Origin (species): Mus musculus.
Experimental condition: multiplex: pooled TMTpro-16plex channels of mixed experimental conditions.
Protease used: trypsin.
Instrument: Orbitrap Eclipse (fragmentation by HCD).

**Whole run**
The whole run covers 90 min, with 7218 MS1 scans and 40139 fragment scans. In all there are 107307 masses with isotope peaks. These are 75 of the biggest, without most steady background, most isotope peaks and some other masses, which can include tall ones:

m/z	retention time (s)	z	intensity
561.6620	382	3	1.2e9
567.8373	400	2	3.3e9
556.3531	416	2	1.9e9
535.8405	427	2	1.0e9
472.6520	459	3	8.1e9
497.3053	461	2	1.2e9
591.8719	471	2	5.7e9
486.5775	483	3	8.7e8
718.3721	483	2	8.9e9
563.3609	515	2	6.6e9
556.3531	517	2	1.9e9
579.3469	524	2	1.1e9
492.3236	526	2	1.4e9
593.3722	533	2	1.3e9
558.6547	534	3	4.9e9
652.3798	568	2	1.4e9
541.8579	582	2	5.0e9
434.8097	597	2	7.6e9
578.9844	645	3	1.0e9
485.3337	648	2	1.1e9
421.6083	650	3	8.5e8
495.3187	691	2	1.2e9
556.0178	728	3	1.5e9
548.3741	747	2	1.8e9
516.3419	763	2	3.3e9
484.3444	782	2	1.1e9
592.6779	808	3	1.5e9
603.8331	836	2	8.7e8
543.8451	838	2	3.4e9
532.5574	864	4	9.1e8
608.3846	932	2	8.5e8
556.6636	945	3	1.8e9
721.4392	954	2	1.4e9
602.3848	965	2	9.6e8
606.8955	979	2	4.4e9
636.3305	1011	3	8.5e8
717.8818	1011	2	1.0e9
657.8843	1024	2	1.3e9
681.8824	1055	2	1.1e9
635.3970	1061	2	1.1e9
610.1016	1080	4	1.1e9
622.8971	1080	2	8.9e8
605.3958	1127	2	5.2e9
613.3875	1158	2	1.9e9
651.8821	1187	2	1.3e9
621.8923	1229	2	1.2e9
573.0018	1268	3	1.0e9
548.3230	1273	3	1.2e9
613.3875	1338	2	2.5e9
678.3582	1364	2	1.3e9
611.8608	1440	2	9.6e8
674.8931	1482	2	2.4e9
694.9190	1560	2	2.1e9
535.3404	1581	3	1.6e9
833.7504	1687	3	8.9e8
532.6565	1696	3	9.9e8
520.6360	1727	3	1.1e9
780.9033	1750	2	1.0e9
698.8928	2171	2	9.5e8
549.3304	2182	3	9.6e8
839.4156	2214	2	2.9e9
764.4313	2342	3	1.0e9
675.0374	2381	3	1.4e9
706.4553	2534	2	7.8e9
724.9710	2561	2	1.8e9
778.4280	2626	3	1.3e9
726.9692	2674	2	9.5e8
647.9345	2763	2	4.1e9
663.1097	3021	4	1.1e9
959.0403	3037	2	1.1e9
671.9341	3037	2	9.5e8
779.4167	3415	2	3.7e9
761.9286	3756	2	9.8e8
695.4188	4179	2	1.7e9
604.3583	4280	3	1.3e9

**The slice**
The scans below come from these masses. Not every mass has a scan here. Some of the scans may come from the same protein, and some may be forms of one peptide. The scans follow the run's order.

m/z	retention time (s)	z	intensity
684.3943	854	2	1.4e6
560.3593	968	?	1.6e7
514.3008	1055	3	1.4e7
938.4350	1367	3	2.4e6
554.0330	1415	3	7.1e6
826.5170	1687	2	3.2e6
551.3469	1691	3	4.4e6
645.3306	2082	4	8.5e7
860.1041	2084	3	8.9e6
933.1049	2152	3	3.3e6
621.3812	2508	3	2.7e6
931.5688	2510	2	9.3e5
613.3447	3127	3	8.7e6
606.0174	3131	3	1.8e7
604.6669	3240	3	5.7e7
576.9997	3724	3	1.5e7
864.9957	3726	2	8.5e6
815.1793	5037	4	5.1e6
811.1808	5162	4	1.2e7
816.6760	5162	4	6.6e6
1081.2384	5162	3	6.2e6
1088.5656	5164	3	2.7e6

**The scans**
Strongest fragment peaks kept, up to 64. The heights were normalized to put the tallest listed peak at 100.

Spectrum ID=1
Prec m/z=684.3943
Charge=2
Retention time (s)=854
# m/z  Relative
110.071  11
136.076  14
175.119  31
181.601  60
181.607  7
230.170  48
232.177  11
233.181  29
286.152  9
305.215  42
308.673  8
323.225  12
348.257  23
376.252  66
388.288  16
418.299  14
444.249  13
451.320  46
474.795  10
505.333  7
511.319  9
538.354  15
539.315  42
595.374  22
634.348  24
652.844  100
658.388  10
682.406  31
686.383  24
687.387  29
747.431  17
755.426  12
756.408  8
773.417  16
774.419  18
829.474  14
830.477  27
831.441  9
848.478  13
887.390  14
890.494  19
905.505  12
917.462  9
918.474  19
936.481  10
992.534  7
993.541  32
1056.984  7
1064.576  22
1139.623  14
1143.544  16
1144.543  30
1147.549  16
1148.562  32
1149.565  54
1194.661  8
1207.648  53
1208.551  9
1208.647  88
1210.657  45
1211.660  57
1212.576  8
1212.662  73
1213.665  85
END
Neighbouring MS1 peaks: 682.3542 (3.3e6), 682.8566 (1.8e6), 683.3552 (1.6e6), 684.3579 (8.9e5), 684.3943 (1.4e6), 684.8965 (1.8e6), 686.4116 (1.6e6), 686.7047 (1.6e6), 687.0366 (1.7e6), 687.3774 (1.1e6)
Putative peptide: [+304.2071]-AYFSGSK[+304.2071] (0.99)
Protein: Thioredoxin domain-containing protein 17 (Txndc17, Q9CQM5)
Fragment assignments:
376.25 b1
451.32 y1
539.32 b2
305.22 whole tag
682.41 y4
686.38 b3
348.26 a1
595.37 y3
773.42 b4
538.35 y2
136.08 imm. Y
829.47 y5
658.39 a3
511.32 a2
917.46 b6
992.53 y6

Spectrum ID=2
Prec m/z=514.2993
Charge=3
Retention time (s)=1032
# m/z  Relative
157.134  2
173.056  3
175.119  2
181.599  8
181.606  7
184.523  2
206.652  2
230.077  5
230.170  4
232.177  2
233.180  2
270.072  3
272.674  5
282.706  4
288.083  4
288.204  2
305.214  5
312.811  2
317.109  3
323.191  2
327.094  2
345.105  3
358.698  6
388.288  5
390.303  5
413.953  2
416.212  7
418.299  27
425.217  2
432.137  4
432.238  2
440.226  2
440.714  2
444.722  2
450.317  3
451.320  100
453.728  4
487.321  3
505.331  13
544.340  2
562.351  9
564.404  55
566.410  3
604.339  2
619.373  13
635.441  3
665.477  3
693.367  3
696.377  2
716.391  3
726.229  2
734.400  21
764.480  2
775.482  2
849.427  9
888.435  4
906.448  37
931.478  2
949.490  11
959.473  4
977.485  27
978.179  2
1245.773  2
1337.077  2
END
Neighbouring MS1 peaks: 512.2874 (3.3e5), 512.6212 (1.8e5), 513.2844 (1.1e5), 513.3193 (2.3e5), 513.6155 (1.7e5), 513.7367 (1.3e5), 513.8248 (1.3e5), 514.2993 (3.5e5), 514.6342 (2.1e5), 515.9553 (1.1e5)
Putative peptide: [+304.2071]-LSGGDDGALK[+304.2071] (0.99)
Protein: Glutamate-rich WD repeat-containing protein 1 (Grwd1, Q810D6)
Fragment assignments:
451.32 y1
564.40 y2
906.45 b7
418.30 b1
977.49 b8
734.40 b5
505.33 b2
619.37 b4
949.49 a8
562.35 b3
849.43 b6
305.21 whole tag
230.08 internal GGD
390.30 a1
282.71 y2^2+
288.08 internal GDD
959.47 b8-18
888.44 b7-18
345.11 internal GGDD
317.11 internal SGGD
487.32 b2-18
173.06 internal GD
635.44 y3
716.39 b5-18
544.34 b3-18

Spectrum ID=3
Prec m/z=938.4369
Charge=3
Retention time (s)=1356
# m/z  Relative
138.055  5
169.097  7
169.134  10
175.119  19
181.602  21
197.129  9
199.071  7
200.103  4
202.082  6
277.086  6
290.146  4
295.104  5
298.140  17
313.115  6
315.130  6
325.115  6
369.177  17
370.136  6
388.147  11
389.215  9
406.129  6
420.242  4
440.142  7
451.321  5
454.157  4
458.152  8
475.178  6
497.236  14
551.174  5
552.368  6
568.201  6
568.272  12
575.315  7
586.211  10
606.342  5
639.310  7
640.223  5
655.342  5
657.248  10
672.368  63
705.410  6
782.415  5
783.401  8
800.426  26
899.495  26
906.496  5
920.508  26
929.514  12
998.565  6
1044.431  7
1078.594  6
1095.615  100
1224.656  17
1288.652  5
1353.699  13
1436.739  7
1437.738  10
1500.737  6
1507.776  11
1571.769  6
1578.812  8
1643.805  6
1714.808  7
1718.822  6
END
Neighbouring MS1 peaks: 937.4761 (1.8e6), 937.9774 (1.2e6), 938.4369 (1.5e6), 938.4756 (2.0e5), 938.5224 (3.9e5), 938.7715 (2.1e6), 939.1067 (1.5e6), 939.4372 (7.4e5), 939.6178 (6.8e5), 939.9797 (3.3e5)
Putative peptide: [+42.0106]-SSNGTDAPAEAQAAM[+15.9949]EEPVVQPSVVDR (0.99)
Protein: Perilipin-3 (Plin3, Q9DBG5)
Fragment assignments:
1095.62 y10
672.37 y6
899.50 y8
800.43 y7
175.12 y1
1224.66 y11
298.14 internal PAE
369.18 internal APAE
497.24 internal PAEAQ
1353.70 y12
568.27 internal PAEAQA
388.15 b4
1507.78 y14-64
586.21 b6-18
657.25 b7-18
1437.74 y13-64 M+1
169.13 internal PV-28
197.13 internal PV
389.22 y3
783.40 y7-17
1578.81 y15-64
1436.74 y13-64
169.10 internal AP
199.07 b2-18
575.32 y5
1571.77 y14
313.12 b3-18
406.13 internal M[+15.9949]EE
1078.59 y10-17
370.14 b4-18
277.09 internal M[+15.9949]E
202.08 internal SN
998.57 y9
1500.74 y13
782.42 y7-18
655.34 y6-17
200.10 internal AQ
290.15 y2

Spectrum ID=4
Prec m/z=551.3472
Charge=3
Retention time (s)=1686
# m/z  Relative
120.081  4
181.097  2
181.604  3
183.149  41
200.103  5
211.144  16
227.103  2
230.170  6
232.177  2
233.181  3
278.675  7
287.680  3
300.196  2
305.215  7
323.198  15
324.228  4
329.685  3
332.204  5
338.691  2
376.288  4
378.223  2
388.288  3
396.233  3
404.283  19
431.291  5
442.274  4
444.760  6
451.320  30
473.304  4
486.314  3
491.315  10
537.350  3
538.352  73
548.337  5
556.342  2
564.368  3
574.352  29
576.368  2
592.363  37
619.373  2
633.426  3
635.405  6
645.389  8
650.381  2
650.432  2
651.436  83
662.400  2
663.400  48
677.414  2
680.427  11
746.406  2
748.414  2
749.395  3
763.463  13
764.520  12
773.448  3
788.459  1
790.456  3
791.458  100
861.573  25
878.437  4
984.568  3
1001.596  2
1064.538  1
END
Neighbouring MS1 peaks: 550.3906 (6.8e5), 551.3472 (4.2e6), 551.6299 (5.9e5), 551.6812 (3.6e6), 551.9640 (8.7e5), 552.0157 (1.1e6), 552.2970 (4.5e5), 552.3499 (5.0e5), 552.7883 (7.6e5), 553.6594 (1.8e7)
Putative peptide: [+304.2071]-VSTAQPILSK[+304.2071] (0.99)
Protein: Perilipin-3 (Plin3, Q9DBG5)
Fragment assignments:
791.46 b5
651.44 y3
538.35 y2
663.40 b4
183.15 internal PI-28
592.36 b3
451.32 y1
574.35 b3-18
861.57 y5
404.28 b1
211.14 internal PI
763.46 a5
764.52 y4
491.32 b2
645.39 b4-18
305.22 whole tag
635.41 a4
200.10 internal AQ
431.29 y5^2+
324.23 internal PIL
376.29 a1
473.30 b2-18
633.43 y3-18
564.37 a3
773.45 b5-18
984.57 b7-17
486.31 y6-18^2+
1001.60 b7

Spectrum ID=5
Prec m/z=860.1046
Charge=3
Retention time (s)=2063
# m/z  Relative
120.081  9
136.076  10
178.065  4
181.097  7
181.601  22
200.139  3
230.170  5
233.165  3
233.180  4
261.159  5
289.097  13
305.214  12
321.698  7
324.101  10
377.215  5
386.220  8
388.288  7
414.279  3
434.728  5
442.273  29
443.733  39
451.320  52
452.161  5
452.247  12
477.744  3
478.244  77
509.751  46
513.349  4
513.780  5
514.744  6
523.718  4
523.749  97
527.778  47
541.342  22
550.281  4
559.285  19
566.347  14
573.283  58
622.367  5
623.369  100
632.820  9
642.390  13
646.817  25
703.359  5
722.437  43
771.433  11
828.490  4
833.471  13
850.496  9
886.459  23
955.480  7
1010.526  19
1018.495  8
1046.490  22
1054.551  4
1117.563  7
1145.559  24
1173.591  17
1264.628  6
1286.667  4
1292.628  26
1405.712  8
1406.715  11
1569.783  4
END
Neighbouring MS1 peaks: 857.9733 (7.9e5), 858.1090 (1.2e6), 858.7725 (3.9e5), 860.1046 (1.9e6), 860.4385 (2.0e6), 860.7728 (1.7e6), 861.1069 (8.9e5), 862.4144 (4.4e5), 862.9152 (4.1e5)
Putative peptide: [+304.2071]-HVTEDC[+57.0215]VFIYC[+57.0215]QVGDK[+304.2071] (0.99)
Protein: Thioredoxin domain-containing protein 17 (Txndc17, Q9CQM5)
Fragment assignments:
623.37 y3
523.75 b6^2+
573.28 b7^2+
451.32 y1
722.44 y4
443.73 b5^2+
442.27 b1
1292.63 b8
646.82 b8^2+
1145.56 b7
886.46 b5
541.34 b2
1046.49 b6
1010.53 y6
1173.59 y7
566.35 y2
833.47 y5-17
642.39 b3
289.10 internal C[+57.0215]Q
305.21 whole tag
1406.72 b9 M+1
771.43 b4
136.08 imm. Y
324.10 internal YC[+57.0215]
120.08 imm. F
850.50 y5
1018.50 a6
386.22 b4^2+
1405.71 b9
1117.56 a7
321.70 b3^2+
1264.63 a8
514.74 b6-18^2+
703.36 b9^2+
452.16 internal YC[+57.0215]Q
377.22 b4-18^2+
434.73 b5-18^2+
261.16 internal FI
513.35 a2
1286.67 y8
414.28 a1
233.17 internal FI-28

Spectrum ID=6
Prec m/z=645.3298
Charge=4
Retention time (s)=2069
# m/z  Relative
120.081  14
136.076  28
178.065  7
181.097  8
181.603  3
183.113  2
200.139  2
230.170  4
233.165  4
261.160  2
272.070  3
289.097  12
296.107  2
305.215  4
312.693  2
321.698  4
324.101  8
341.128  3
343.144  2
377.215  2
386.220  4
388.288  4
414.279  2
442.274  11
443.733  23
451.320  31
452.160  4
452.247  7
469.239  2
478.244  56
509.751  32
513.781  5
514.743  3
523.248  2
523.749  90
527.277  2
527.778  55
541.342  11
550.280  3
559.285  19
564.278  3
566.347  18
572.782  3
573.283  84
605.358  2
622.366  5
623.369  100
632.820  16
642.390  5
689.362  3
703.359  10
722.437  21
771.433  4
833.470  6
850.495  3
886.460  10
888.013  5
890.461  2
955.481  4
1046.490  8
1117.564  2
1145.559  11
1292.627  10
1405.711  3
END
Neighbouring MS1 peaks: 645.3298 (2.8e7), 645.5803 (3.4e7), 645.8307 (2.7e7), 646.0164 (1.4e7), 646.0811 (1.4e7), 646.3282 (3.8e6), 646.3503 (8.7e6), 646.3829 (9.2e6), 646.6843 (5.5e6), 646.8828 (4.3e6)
The same neutral mass as scan 5, in a different charge state and at about the same time. Recurring here: scan 5's b8, b9, b9^2+, y1, y2, y3, y4 and y5.
Putative peptide: [+304.2071]-HVTEDC[+57.0215]VFIYC[+57.0215]QVGDK[+304.2071] (0.99)
Protein: Thioredoxin domain-containing protein 17 (Txndc17, Q9CQM5)
Fragment assignments:
623.37 y3
523.75 b6^2+
573.28 b7^2+
451.32 y1
136.08 imm. Y
443.73 b5^2+
722.44 y4
566.35 y2
120.08 imm. F
289.10 internal C[+57.0215]Q
1145.56 b7
541.34 b2
442.27 b1
886.46 b5
1292.63 b8
703.36 b9^2+
1046.49 b6
324.10 internal YC[+57.0215]
833.47 y5-17
642.39 b3
305.22 whole tag
386.22 b4^2+
321.70 b3^2+
452.16 internal YC[+57.0215]Q
233.17 internal FI-28
771.43 b4
1405.71 b9
850.50 y5
564.28 b7-18^2+
514.74 b6-18^2+
605.36 y3-18
261.16 internal FI
1117.56 a7
312.69 b3-18^2+
377.22 b4-18^2+
296.11 internal YC[+57.0215]-28
414.28 a1

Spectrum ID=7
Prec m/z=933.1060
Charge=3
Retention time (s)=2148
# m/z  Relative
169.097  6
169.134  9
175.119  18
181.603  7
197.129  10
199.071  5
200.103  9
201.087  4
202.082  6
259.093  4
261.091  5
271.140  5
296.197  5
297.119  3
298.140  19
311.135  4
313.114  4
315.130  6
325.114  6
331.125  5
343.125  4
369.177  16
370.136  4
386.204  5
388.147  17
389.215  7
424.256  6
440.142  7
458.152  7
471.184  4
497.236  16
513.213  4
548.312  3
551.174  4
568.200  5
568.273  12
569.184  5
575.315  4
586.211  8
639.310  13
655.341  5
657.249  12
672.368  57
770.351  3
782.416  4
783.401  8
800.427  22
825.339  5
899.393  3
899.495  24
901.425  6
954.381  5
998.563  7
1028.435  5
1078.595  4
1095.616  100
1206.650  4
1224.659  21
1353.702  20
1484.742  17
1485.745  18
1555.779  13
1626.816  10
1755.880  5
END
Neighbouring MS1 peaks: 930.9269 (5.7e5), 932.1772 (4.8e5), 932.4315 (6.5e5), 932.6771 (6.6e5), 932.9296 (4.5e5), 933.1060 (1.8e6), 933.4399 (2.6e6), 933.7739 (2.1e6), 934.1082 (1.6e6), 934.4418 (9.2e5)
Against scan 3, this peptide measures about 15.99 Da lighter. The peaks in common include scan 3's y5, y6, y7, y8, y9, y10, y11 and y12. Moved by the same mass: that scan's y13 to 1484.74, y14 to 1555.78.
Putative peptide: [+42.0106]-SSNGTDAPAEAQAAMEEPVVQPSVVDR (0.99)
Protein: Perilipin-3 (Plin3, Q9DBG5)
Fragment assignments:
1095.62 y10
672.37 y6
899.50 y8
800.43 y7
1224.66 y11
1353.70 y12
298.14 internal PAE
1485.75 y13 M+1
175.12 y1
1484.74 y13
388.15 b4
369.18 internal APAE
497.24 internal PAEAQ
1555.78 y14
657.25 b7-18
568.27 internal PAEAQA
197.13 internal PV
1626.82 y15
169.13 internal PV-28
200.10 internal AQ
586.21 b6-18
783.40 y7-17
998.56 y9
389.22 y3
169.10 internal AP
424.26 internal PVVQ
202.08 internal SN
261.09 internal ME
271.14 internal AQA
954.38 b10-18
825.34 b9-18
199.07 b2-18
331.13 b3
296.20 internal PVV
655.34 y6-17
370.14 b4-18
259.09 internal EE
782.42 y7-18
313.11 b3-18
1078.60 y10-17
575.32 y5
1206.65 y11-18
201.09 internal AE
471.18 b5-18
548.31 y10^2+

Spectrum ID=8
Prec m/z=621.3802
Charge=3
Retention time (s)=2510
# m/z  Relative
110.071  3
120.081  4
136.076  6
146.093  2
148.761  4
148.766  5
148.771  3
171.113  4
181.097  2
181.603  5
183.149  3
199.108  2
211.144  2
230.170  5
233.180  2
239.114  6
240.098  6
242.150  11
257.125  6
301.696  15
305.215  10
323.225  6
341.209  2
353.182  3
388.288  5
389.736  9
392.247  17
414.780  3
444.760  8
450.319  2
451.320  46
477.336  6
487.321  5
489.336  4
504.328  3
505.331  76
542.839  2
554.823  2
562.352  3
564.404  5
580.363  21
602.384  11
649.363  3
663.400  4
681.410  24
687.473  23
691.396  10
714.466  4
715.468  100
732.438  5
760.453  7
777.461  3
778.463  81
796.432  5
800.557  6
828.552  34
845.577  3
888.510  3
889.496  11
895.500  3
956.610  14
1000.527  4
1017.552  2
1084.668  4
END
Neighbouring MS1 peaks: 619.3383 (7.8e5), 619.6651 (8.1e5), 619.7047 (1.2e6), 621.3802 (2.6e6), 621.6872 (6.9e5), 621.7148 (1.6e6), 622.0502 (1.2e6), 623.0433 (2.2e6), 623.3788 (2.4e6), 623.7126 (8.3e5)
Putative peptide: [+304.2071]-SLPILQQPTEK[+304.2071] (0.99)
Protein: Perilipin-3 (Plin3, Q9DBG5)
Fragment assignments:
715.47 b4
778.46 y4
505.33 b2
451.32 y1
828.55 b5
681.41 y3
687.47 a4
580.36 y2
392.25 b1
956.61 b6
242.15 internal LQ
602.38 b3
889.50 y5-17
305.22 whole tag
389.74 y4^2+
444.76 y5-18^2+
760.45 y4-18
477.34 a2
257.13 internal QQ
800.56 a5
487.32 b2-18
1084.67 b7
171.11 internal PT-28
663.40 y3-18
562.35 y2-18
888.51 y5-18
183.15 internal LP-28
341.21 y3^2+
211.14 internal LP
1017.55 y6-17
199.11 internal PT
181.10 internal PT-18

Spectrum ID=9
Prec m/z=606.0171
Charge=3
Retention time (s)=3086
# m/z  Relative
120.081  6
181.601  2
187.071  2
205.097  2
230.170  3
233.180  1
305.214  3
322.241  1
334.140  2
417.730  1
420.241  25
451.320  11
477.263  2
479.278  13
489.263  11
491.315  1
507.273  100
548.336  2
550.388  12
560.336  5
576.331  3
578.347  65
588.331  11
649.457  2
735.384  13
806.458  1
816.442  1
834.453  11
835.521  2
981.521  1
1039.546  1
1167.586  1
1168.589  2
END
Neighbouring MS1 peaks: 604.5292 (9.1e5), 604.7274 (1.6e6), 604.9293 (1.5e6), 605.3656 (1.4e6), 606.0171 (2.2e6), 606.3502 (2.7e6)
Putative peptide: [+304.2071]-SVDEVFGEVVK[+304.2071] (0.99)
Protein: UMP-CMP kinase (Cmpk1, Q9DBP5)
Fragment assignments:
578.35 a3
735.38 b4
550.39 y2
834.45 b5
451.32 y1
588.33 b3-18
120.08 imm. F
305.21 whole tag
649.46 y3
334.14 internal FGE
1168.59 b8 M+1
835.52 y5
187.07 internal GE
205.10 internal FG
981.52 b6
1167.59 b8
491.32 b2
816.44 b5-18
806.46 a5

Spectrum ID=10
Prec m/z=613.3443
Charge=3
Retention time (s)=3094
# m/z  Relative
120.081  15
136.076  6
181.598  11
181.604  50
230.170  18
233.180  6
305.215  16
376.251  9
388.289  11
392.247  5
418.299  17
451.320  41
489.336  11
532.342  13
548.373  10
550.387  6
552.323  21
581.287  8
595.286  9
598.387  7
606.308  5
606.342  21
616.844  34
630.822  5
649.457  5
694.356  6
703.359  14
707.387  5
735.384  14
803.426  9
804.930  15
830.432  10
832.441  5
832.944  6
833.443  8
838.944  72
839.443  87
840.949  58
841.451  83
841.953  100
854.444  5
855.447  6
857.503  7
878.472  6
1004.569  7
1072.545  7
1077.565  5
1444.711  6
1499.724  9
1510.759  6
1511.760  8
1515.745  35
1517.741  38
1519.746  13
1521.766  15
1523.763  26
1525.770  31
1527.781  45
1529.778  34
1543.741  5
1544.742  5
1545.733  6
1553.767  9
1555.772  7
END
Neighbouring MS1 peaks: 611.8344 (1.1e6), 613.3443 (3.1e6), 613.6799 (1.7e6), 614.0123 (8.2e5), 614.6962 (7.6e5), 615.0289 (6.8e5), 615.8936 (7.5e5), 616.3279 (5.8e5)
Putative peptide: [+304.2071]-SVDEVFGEVVK[+304.2071] + a sodium ion in place of a proton (+21.982 Da) (site open) (0.40) / other (0.60)
Protein: UMP-CMP kinase (Cmpk1, Q9DBP5), if the peptide is right
Fragment assignments:
451.32 y1
616.84 y8^2+
552.32 y7^2+
606.34 b3
305.22 whole tag
120.08 imm. F
735.38 b4
857.50 y5
1004.57 y6
550.39 y2
392.25 b1
649.46 y3
707.39 a4

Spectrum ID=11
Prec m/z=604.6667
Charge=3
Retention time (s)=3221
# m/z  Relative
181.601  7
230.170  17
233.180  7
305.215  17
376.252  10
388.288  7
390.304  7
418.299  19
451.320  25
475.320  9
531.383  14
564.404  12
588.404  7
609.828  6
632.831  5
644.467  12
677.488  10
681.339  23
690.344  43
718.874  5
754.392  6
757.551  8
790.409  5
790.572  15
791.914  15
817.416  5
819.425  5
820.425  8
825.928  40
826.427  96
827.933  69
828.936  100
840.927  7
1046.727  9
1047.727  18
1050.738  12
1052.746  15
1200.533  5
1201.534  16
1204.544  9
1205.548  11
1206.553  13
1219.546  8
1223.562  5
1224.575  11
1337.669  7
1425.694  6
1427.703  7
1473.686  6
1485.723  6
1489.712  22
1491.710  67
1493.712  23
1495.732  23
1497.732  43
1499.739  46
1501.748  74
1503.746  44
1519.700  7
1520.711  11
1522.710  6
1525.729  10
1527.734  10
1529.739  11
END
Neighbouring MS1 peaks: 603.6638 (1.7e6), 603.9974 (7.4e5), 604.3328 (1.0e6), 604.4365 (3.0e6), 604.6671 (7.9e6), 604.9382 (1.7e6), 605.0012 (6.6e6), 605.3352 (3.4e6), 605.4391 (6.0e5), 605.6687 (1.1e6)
Putative peptide: none found

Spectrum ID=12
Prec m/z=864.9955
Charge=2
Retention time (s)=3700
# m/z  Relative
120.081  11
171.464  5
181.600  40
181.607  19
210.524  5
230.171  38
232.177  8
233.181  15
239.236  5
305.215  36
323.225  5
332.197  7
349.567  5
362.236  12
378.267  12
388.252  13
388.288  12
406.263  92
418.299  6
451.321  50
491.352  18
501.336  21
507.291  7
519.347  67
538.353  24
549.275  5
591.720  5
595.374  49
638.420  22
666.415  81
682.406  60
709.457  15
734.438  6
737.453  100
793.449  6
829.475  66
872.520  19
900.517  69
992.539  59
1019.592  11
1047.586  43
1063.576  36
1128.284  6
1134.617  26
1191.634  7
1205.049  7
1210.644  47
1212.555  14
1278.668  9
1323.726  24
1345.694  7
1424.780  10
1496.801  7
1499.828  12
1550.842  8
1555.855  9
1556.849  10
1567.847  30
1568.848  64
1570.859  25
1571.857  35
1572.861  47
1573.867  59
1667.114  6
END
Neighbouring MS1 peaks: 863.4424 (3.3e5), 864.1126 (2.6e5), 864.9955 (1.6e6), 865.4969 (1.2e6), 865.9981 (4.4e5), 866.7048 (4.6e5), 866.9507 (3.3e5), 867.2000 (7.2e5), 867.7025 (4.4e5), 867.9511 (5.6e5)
Relative to scan 1, the neutral mass is about 361.20 Da heavier. The peaks in common include that scan's y1, y2, y3, y4, y5 and y6. Shifted by that mass: that scan's b1 to 737.45 (b4 here), b2 to 900.52 (b5 here), b3 to 1047.59 (b6 here), b4 to 1134.62 (b7 here), b6 to 1278.67 (b9 here).
Putative peptide: [+304.2071]-TIFAYFSGSK[+304.2071] (0.99)
Protein: Thioredoxin domain-containing protein 17 (Txndc17, Q9CQM5)
Fragment assignments:
737.45 b4
406.26 b1
666.42 b3
900.52 b5
519.35 b2
829.48 y5
682.41 y4
992.54 y6
451.32 y1
595.37 y3
1210.64 y8
1047.59 b6
305.22 whole tag
1063.58 y7
1134.62 b7
538.35 y2
1323.73 y9
638.42 a3
501.34 b2-18
872.52 a5
491.35 a2
709.46 a4
378.27 a1
120.08 imm. F
1019.59 a6
1278.67 b9
1191.63 b8
332.20 internal IFA

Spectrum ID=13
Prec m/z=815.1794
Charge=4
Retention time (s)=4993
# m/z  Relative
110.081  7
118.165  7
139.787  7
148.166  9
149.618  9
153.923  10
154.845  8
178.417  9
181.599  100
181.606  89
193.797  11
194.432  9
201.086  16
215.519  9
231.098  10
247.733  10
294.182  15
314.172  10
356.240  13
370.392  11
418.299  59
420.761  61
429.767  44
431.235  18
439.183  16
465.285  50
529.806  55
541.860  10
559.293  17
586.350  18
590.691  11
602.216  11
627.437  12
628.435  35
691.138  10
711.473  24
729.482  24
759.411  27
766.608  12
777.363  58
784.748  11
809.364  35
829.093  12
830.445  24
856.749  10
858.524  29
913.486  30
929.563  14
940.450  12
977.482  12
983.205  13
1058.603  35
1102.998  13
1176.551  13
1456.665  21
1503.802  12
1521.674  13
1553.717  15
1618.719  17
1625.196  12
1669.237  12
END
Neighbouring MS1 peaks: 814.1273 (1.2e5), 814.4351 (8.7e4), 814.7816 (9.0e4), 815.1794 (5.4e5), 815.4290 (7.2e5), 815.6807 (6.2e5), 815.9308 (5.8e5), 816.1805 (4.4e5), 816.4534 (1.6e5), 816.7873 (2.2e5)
Putative peptide: [+304.2071]-LPLTEAELALIATPPEDSDM[+15.9949]ASLQQQR (0.90)
Protein: Perilipin-3 (Plin3, Q9DBG5)
Fragment assignments:
418.30 b1
777.36 y14-64^2+
1058.60 b7
628.44 b3
809.36 y14^2+
913.49 y8-64
858.52 b5
759.41 y6
830.45 y7
729.48 b4
711.47 b4-18
1456.67 y13-64
431.24 y3
559.29 y4
439.18 internal PPED
1553.72 y14-64
929.56 b6
977.48 y8
314.17 internal AEL

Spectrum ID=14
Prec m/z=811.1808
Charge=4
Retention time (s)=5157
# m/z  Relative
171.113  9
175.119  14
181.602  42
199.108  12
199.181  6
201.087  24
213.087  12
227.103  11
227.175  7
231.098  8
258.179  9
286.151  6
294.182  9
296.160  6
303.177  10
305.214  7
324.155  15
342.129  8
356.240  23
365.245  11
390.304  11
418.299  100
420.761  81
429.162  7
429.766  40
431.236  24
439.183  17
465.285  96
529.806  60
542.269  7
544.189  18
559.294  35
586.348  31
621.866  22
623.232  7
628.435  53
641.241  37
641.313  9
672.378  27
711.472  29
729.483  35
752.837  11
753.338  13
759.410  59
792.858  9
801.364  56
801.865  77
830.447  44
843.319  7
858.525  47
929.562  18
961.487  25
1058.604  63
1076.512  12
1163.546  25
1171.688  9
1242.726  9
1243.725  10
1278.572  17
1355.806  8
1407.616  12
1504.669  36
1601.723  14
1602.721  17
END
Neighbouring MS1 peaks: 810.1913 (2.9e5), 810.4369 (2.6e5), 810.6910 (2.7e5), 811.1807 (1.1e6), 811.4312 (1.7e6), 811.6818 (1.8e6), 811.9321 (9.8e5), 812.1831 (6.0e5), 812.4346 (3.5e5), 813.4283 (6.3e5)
Against scan 13, the neutral mass is about 15.99 Da lighter. The peaks in common include scan 13's b4, b5, b6, b7, y3, y4, y6 and y7. Shifted by that mass, divided by the ion's charge: that scan's y8 to 961.49, y14^2+ to 801.36.
Putative peptide: [+304.2071]-LPLTEAELALIATPPEDSDMASLQQQR (0.99)
Protein: Perilipin-3 (Plin3, Q9DBG5)
Fragment assignments:
418.30 b1
801.87 y14^2+ M+1
1058.60 b7
759.41 y6
801.36 y14^2+
628.44 b3
858.53 b5
830.45 y7
641.24 internal PPEDSD
1504.67 y13
559.29 y4
729.48 b4
711.47 b4-18
672.38 y5
961.49 y8
1163.55 y10
431.24 y3
201.09 internal EA
929.56 b6
544.19 internal PEDSD
439.18 internal PPED
1602.72 y14 M+1
1278.57 y11
324.16 internal PPE
175.12 y1
1601.72 y14
753.34 y13^2+ M+1
213.09 internal TE-18
1407.62 y12
1076.51 y9
199.11 internal TP
390.30 a1
227.10 internal PE
752.84 y13^2+
1243.73 b9 M+1
303.18 y2
641.31 internal PLTEAE
792.86 y14-17^2+
171.11 internal TP-28
1171.69 b8
1242.73 b9
342.13 internal PED
231.10 internal TE
1355.81 b10
227.18 internal LI
542.27 y4-17
305.21 whole tag
429.16 internal PEDS
286.15 y2-17
199.18 internal LI-28
296.16 internal TPP

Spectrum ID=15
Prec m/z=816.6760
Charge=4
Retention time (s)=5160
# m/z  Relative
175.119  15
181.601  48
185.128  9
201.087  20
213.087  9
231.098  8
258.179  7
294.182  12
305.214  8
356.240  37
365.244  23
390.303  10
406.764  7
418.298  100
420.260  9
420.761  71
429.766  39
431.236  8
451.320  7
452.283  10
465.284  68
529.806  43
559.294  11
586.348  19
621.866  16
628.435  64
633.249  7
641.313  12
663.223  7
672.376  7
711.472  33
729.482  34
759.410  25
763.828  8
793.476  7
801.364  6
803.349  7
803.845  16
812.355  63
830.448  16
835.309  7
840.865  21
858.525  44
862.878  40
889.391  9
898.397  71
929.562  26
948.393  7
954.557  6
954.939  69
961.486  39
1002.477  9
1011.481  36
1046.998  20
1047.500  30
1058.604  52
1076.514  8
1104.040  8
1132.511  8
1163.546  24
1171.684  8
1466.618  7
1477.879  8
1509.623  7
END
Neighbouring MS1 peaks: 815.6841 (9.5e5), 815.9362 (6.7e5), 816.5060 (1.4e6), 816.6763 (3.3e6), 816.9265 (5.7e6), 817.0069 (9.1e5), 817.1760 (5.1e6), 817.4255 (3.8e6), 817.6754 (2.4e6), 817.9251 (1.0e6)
Compared with scan 14, the neutral mass is about 21.98 Da heavier. Shared peaks include scan 14's y3, y4, y5, y6, y7, y8, y9 and y10. Moved by the same mass, divided by the ion's charge: that scan's y13^2+ to 763.83, y14^2+ to 812.36.
Putative peptide: [+304.2071]-LPLTEAELALIATPPEDSDMASLQQQR with a sodium ion in place of a proton (+21.982 Da) (unlocalised) (0.90)
Protein: Perilipin-3 (Plin3, Q9DBG5)
Fragment assignments:
418.30 b1
898.40 y16^2+
954.94 y17^2+
628.44 b3
812.36 y14^2+
1058.60 b7
858.53 b5
862.88 y15^2+
961.49 y8
1011.48 y18^2+
729.48 b4
711.47 b4-18
1047.50 y19^2+ M+1
929.56 b6
759.41 y6
1163.55 y10
201.09 internal EA
1047.00 y19^2+
803.85 y14-17^2+
830.45 y7
175.12 y1
641.31 internal PLTEAE
559.29 y4
390.30 a1
185.13 internal LA
889.39 y16-18^2+
1002.48 y18-18^2+
213.09 internal TE-18
431.24 y3
231.10 internal TE
1171.68 b8
305.21 whole tag
1076.51 y9
763.83 y13^2+
672.38 y5
1509.62 y13-17
663.22 internal PPE[+21.9819]DSD
803.35 y14-18^2+

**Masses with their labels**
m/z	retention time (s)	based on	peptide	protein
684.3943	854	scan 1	[+304.2071]-AYFSGSK[+304.2071]	Txndc17
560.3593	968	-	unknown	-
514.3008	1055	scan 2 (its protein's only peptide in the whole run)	[+304.2071]-LSGGDDGALK[+304.2071]	Grwd1 (rests on one peptide)
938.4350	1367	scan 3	[+42.0106]-SSNGTDAPAEAQAAM[+15.9949]EEPVVQPSVVDR	Plin3
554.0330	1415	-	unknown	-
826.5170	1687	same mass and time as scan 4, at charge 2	[+304.2071]-VSTAQPILSK[+304.2071]	Plin3
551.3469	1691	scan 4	[+304.2071]-VSTAQPILSK[+304.2071]	Plin3
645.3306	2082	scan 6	[+304.2071]-HVTEDC[+57.0215]VFIYC[+57.0215]QVGDK[+304.2071]	Txndc17
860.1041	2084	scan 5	[+304.2071]-HVTEDC[+57.0215]VFIYC[+57.0215]QVGDK[+304.2071]	Txndc17
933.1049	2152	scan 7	[+42.0106]-SSNGTDAPAEAQAAMEEPVVQPSVVDR	Plin3
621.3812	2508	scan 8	[+304.2071]-SLPILQQPTEK[+304.2071]	Plin3
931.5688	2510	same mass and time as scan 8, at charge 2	[+304.2071]-SLPILQQPTEK[+304.2071]	Plin3
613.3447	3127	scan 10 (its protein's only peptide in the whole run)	[+304.2071]-SVDEVFGEVVK[+304.2071] plus a sodium ion in place of a proton (+21.982 Da), site not determined (only a guess)	Cmpk1, if the peptide is right (rests on one peptide)
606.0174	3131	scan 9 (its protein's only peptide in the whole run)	[+304.2071]-SVDEVFGEVVK[+304.2071]	Cmpk1 (rests on one peptide)
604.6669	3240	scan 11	unknown	-
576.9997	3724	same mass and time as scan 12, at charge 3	[+304.2071]-TIFAYFSGSK[+304.2071]	Txndc17
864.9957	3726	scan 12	[+304.2071]-TIFAYFSGSK[+304.2071]	Txndc17
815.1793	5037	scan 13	[+304.2071]-LPLTEAELALIATPPEDSDM[+15.9949]ASLQQQR	Plin3
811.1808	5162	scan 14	[+304.2071]-LPLTEAELALIATPPEDSDMASLQQQR	Plin3
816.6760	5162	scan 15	[+304.2071]-LPLTEAELALIATPPEDSDMASLQQQR + a sodium ion in place of a proton (+21.982 Da) (site open)	Plin3
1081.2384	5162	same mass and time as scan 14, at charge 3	[+304.2071]-LPLTEAELALIATPPEDSDMASLQQQR	Plin3
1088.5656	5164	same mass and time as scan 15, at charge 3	[+304.2071]-LPLTEAELALIATPPEDSDMASLQQQR, carrying a sodium ion in place of a proton (+21.982 Da) at an undetermined site	Plin3

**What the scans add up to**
- Scans 1, 5, 6 and 12: 3 peptides of Thioredoxin domain-containing protein 17 (Txndc17, Q9CQM5). These scans cover residues 26-35 and 59-74 of its 123 residues.
- Scans 3, 4, 7, 8, 13, 14 and 15: 4 peptides of Perilipin-3 (Plin3, Q9DBG5). These scans cover residues 2-28, 75-84, 106-116 and 208-234 of its 437 residues.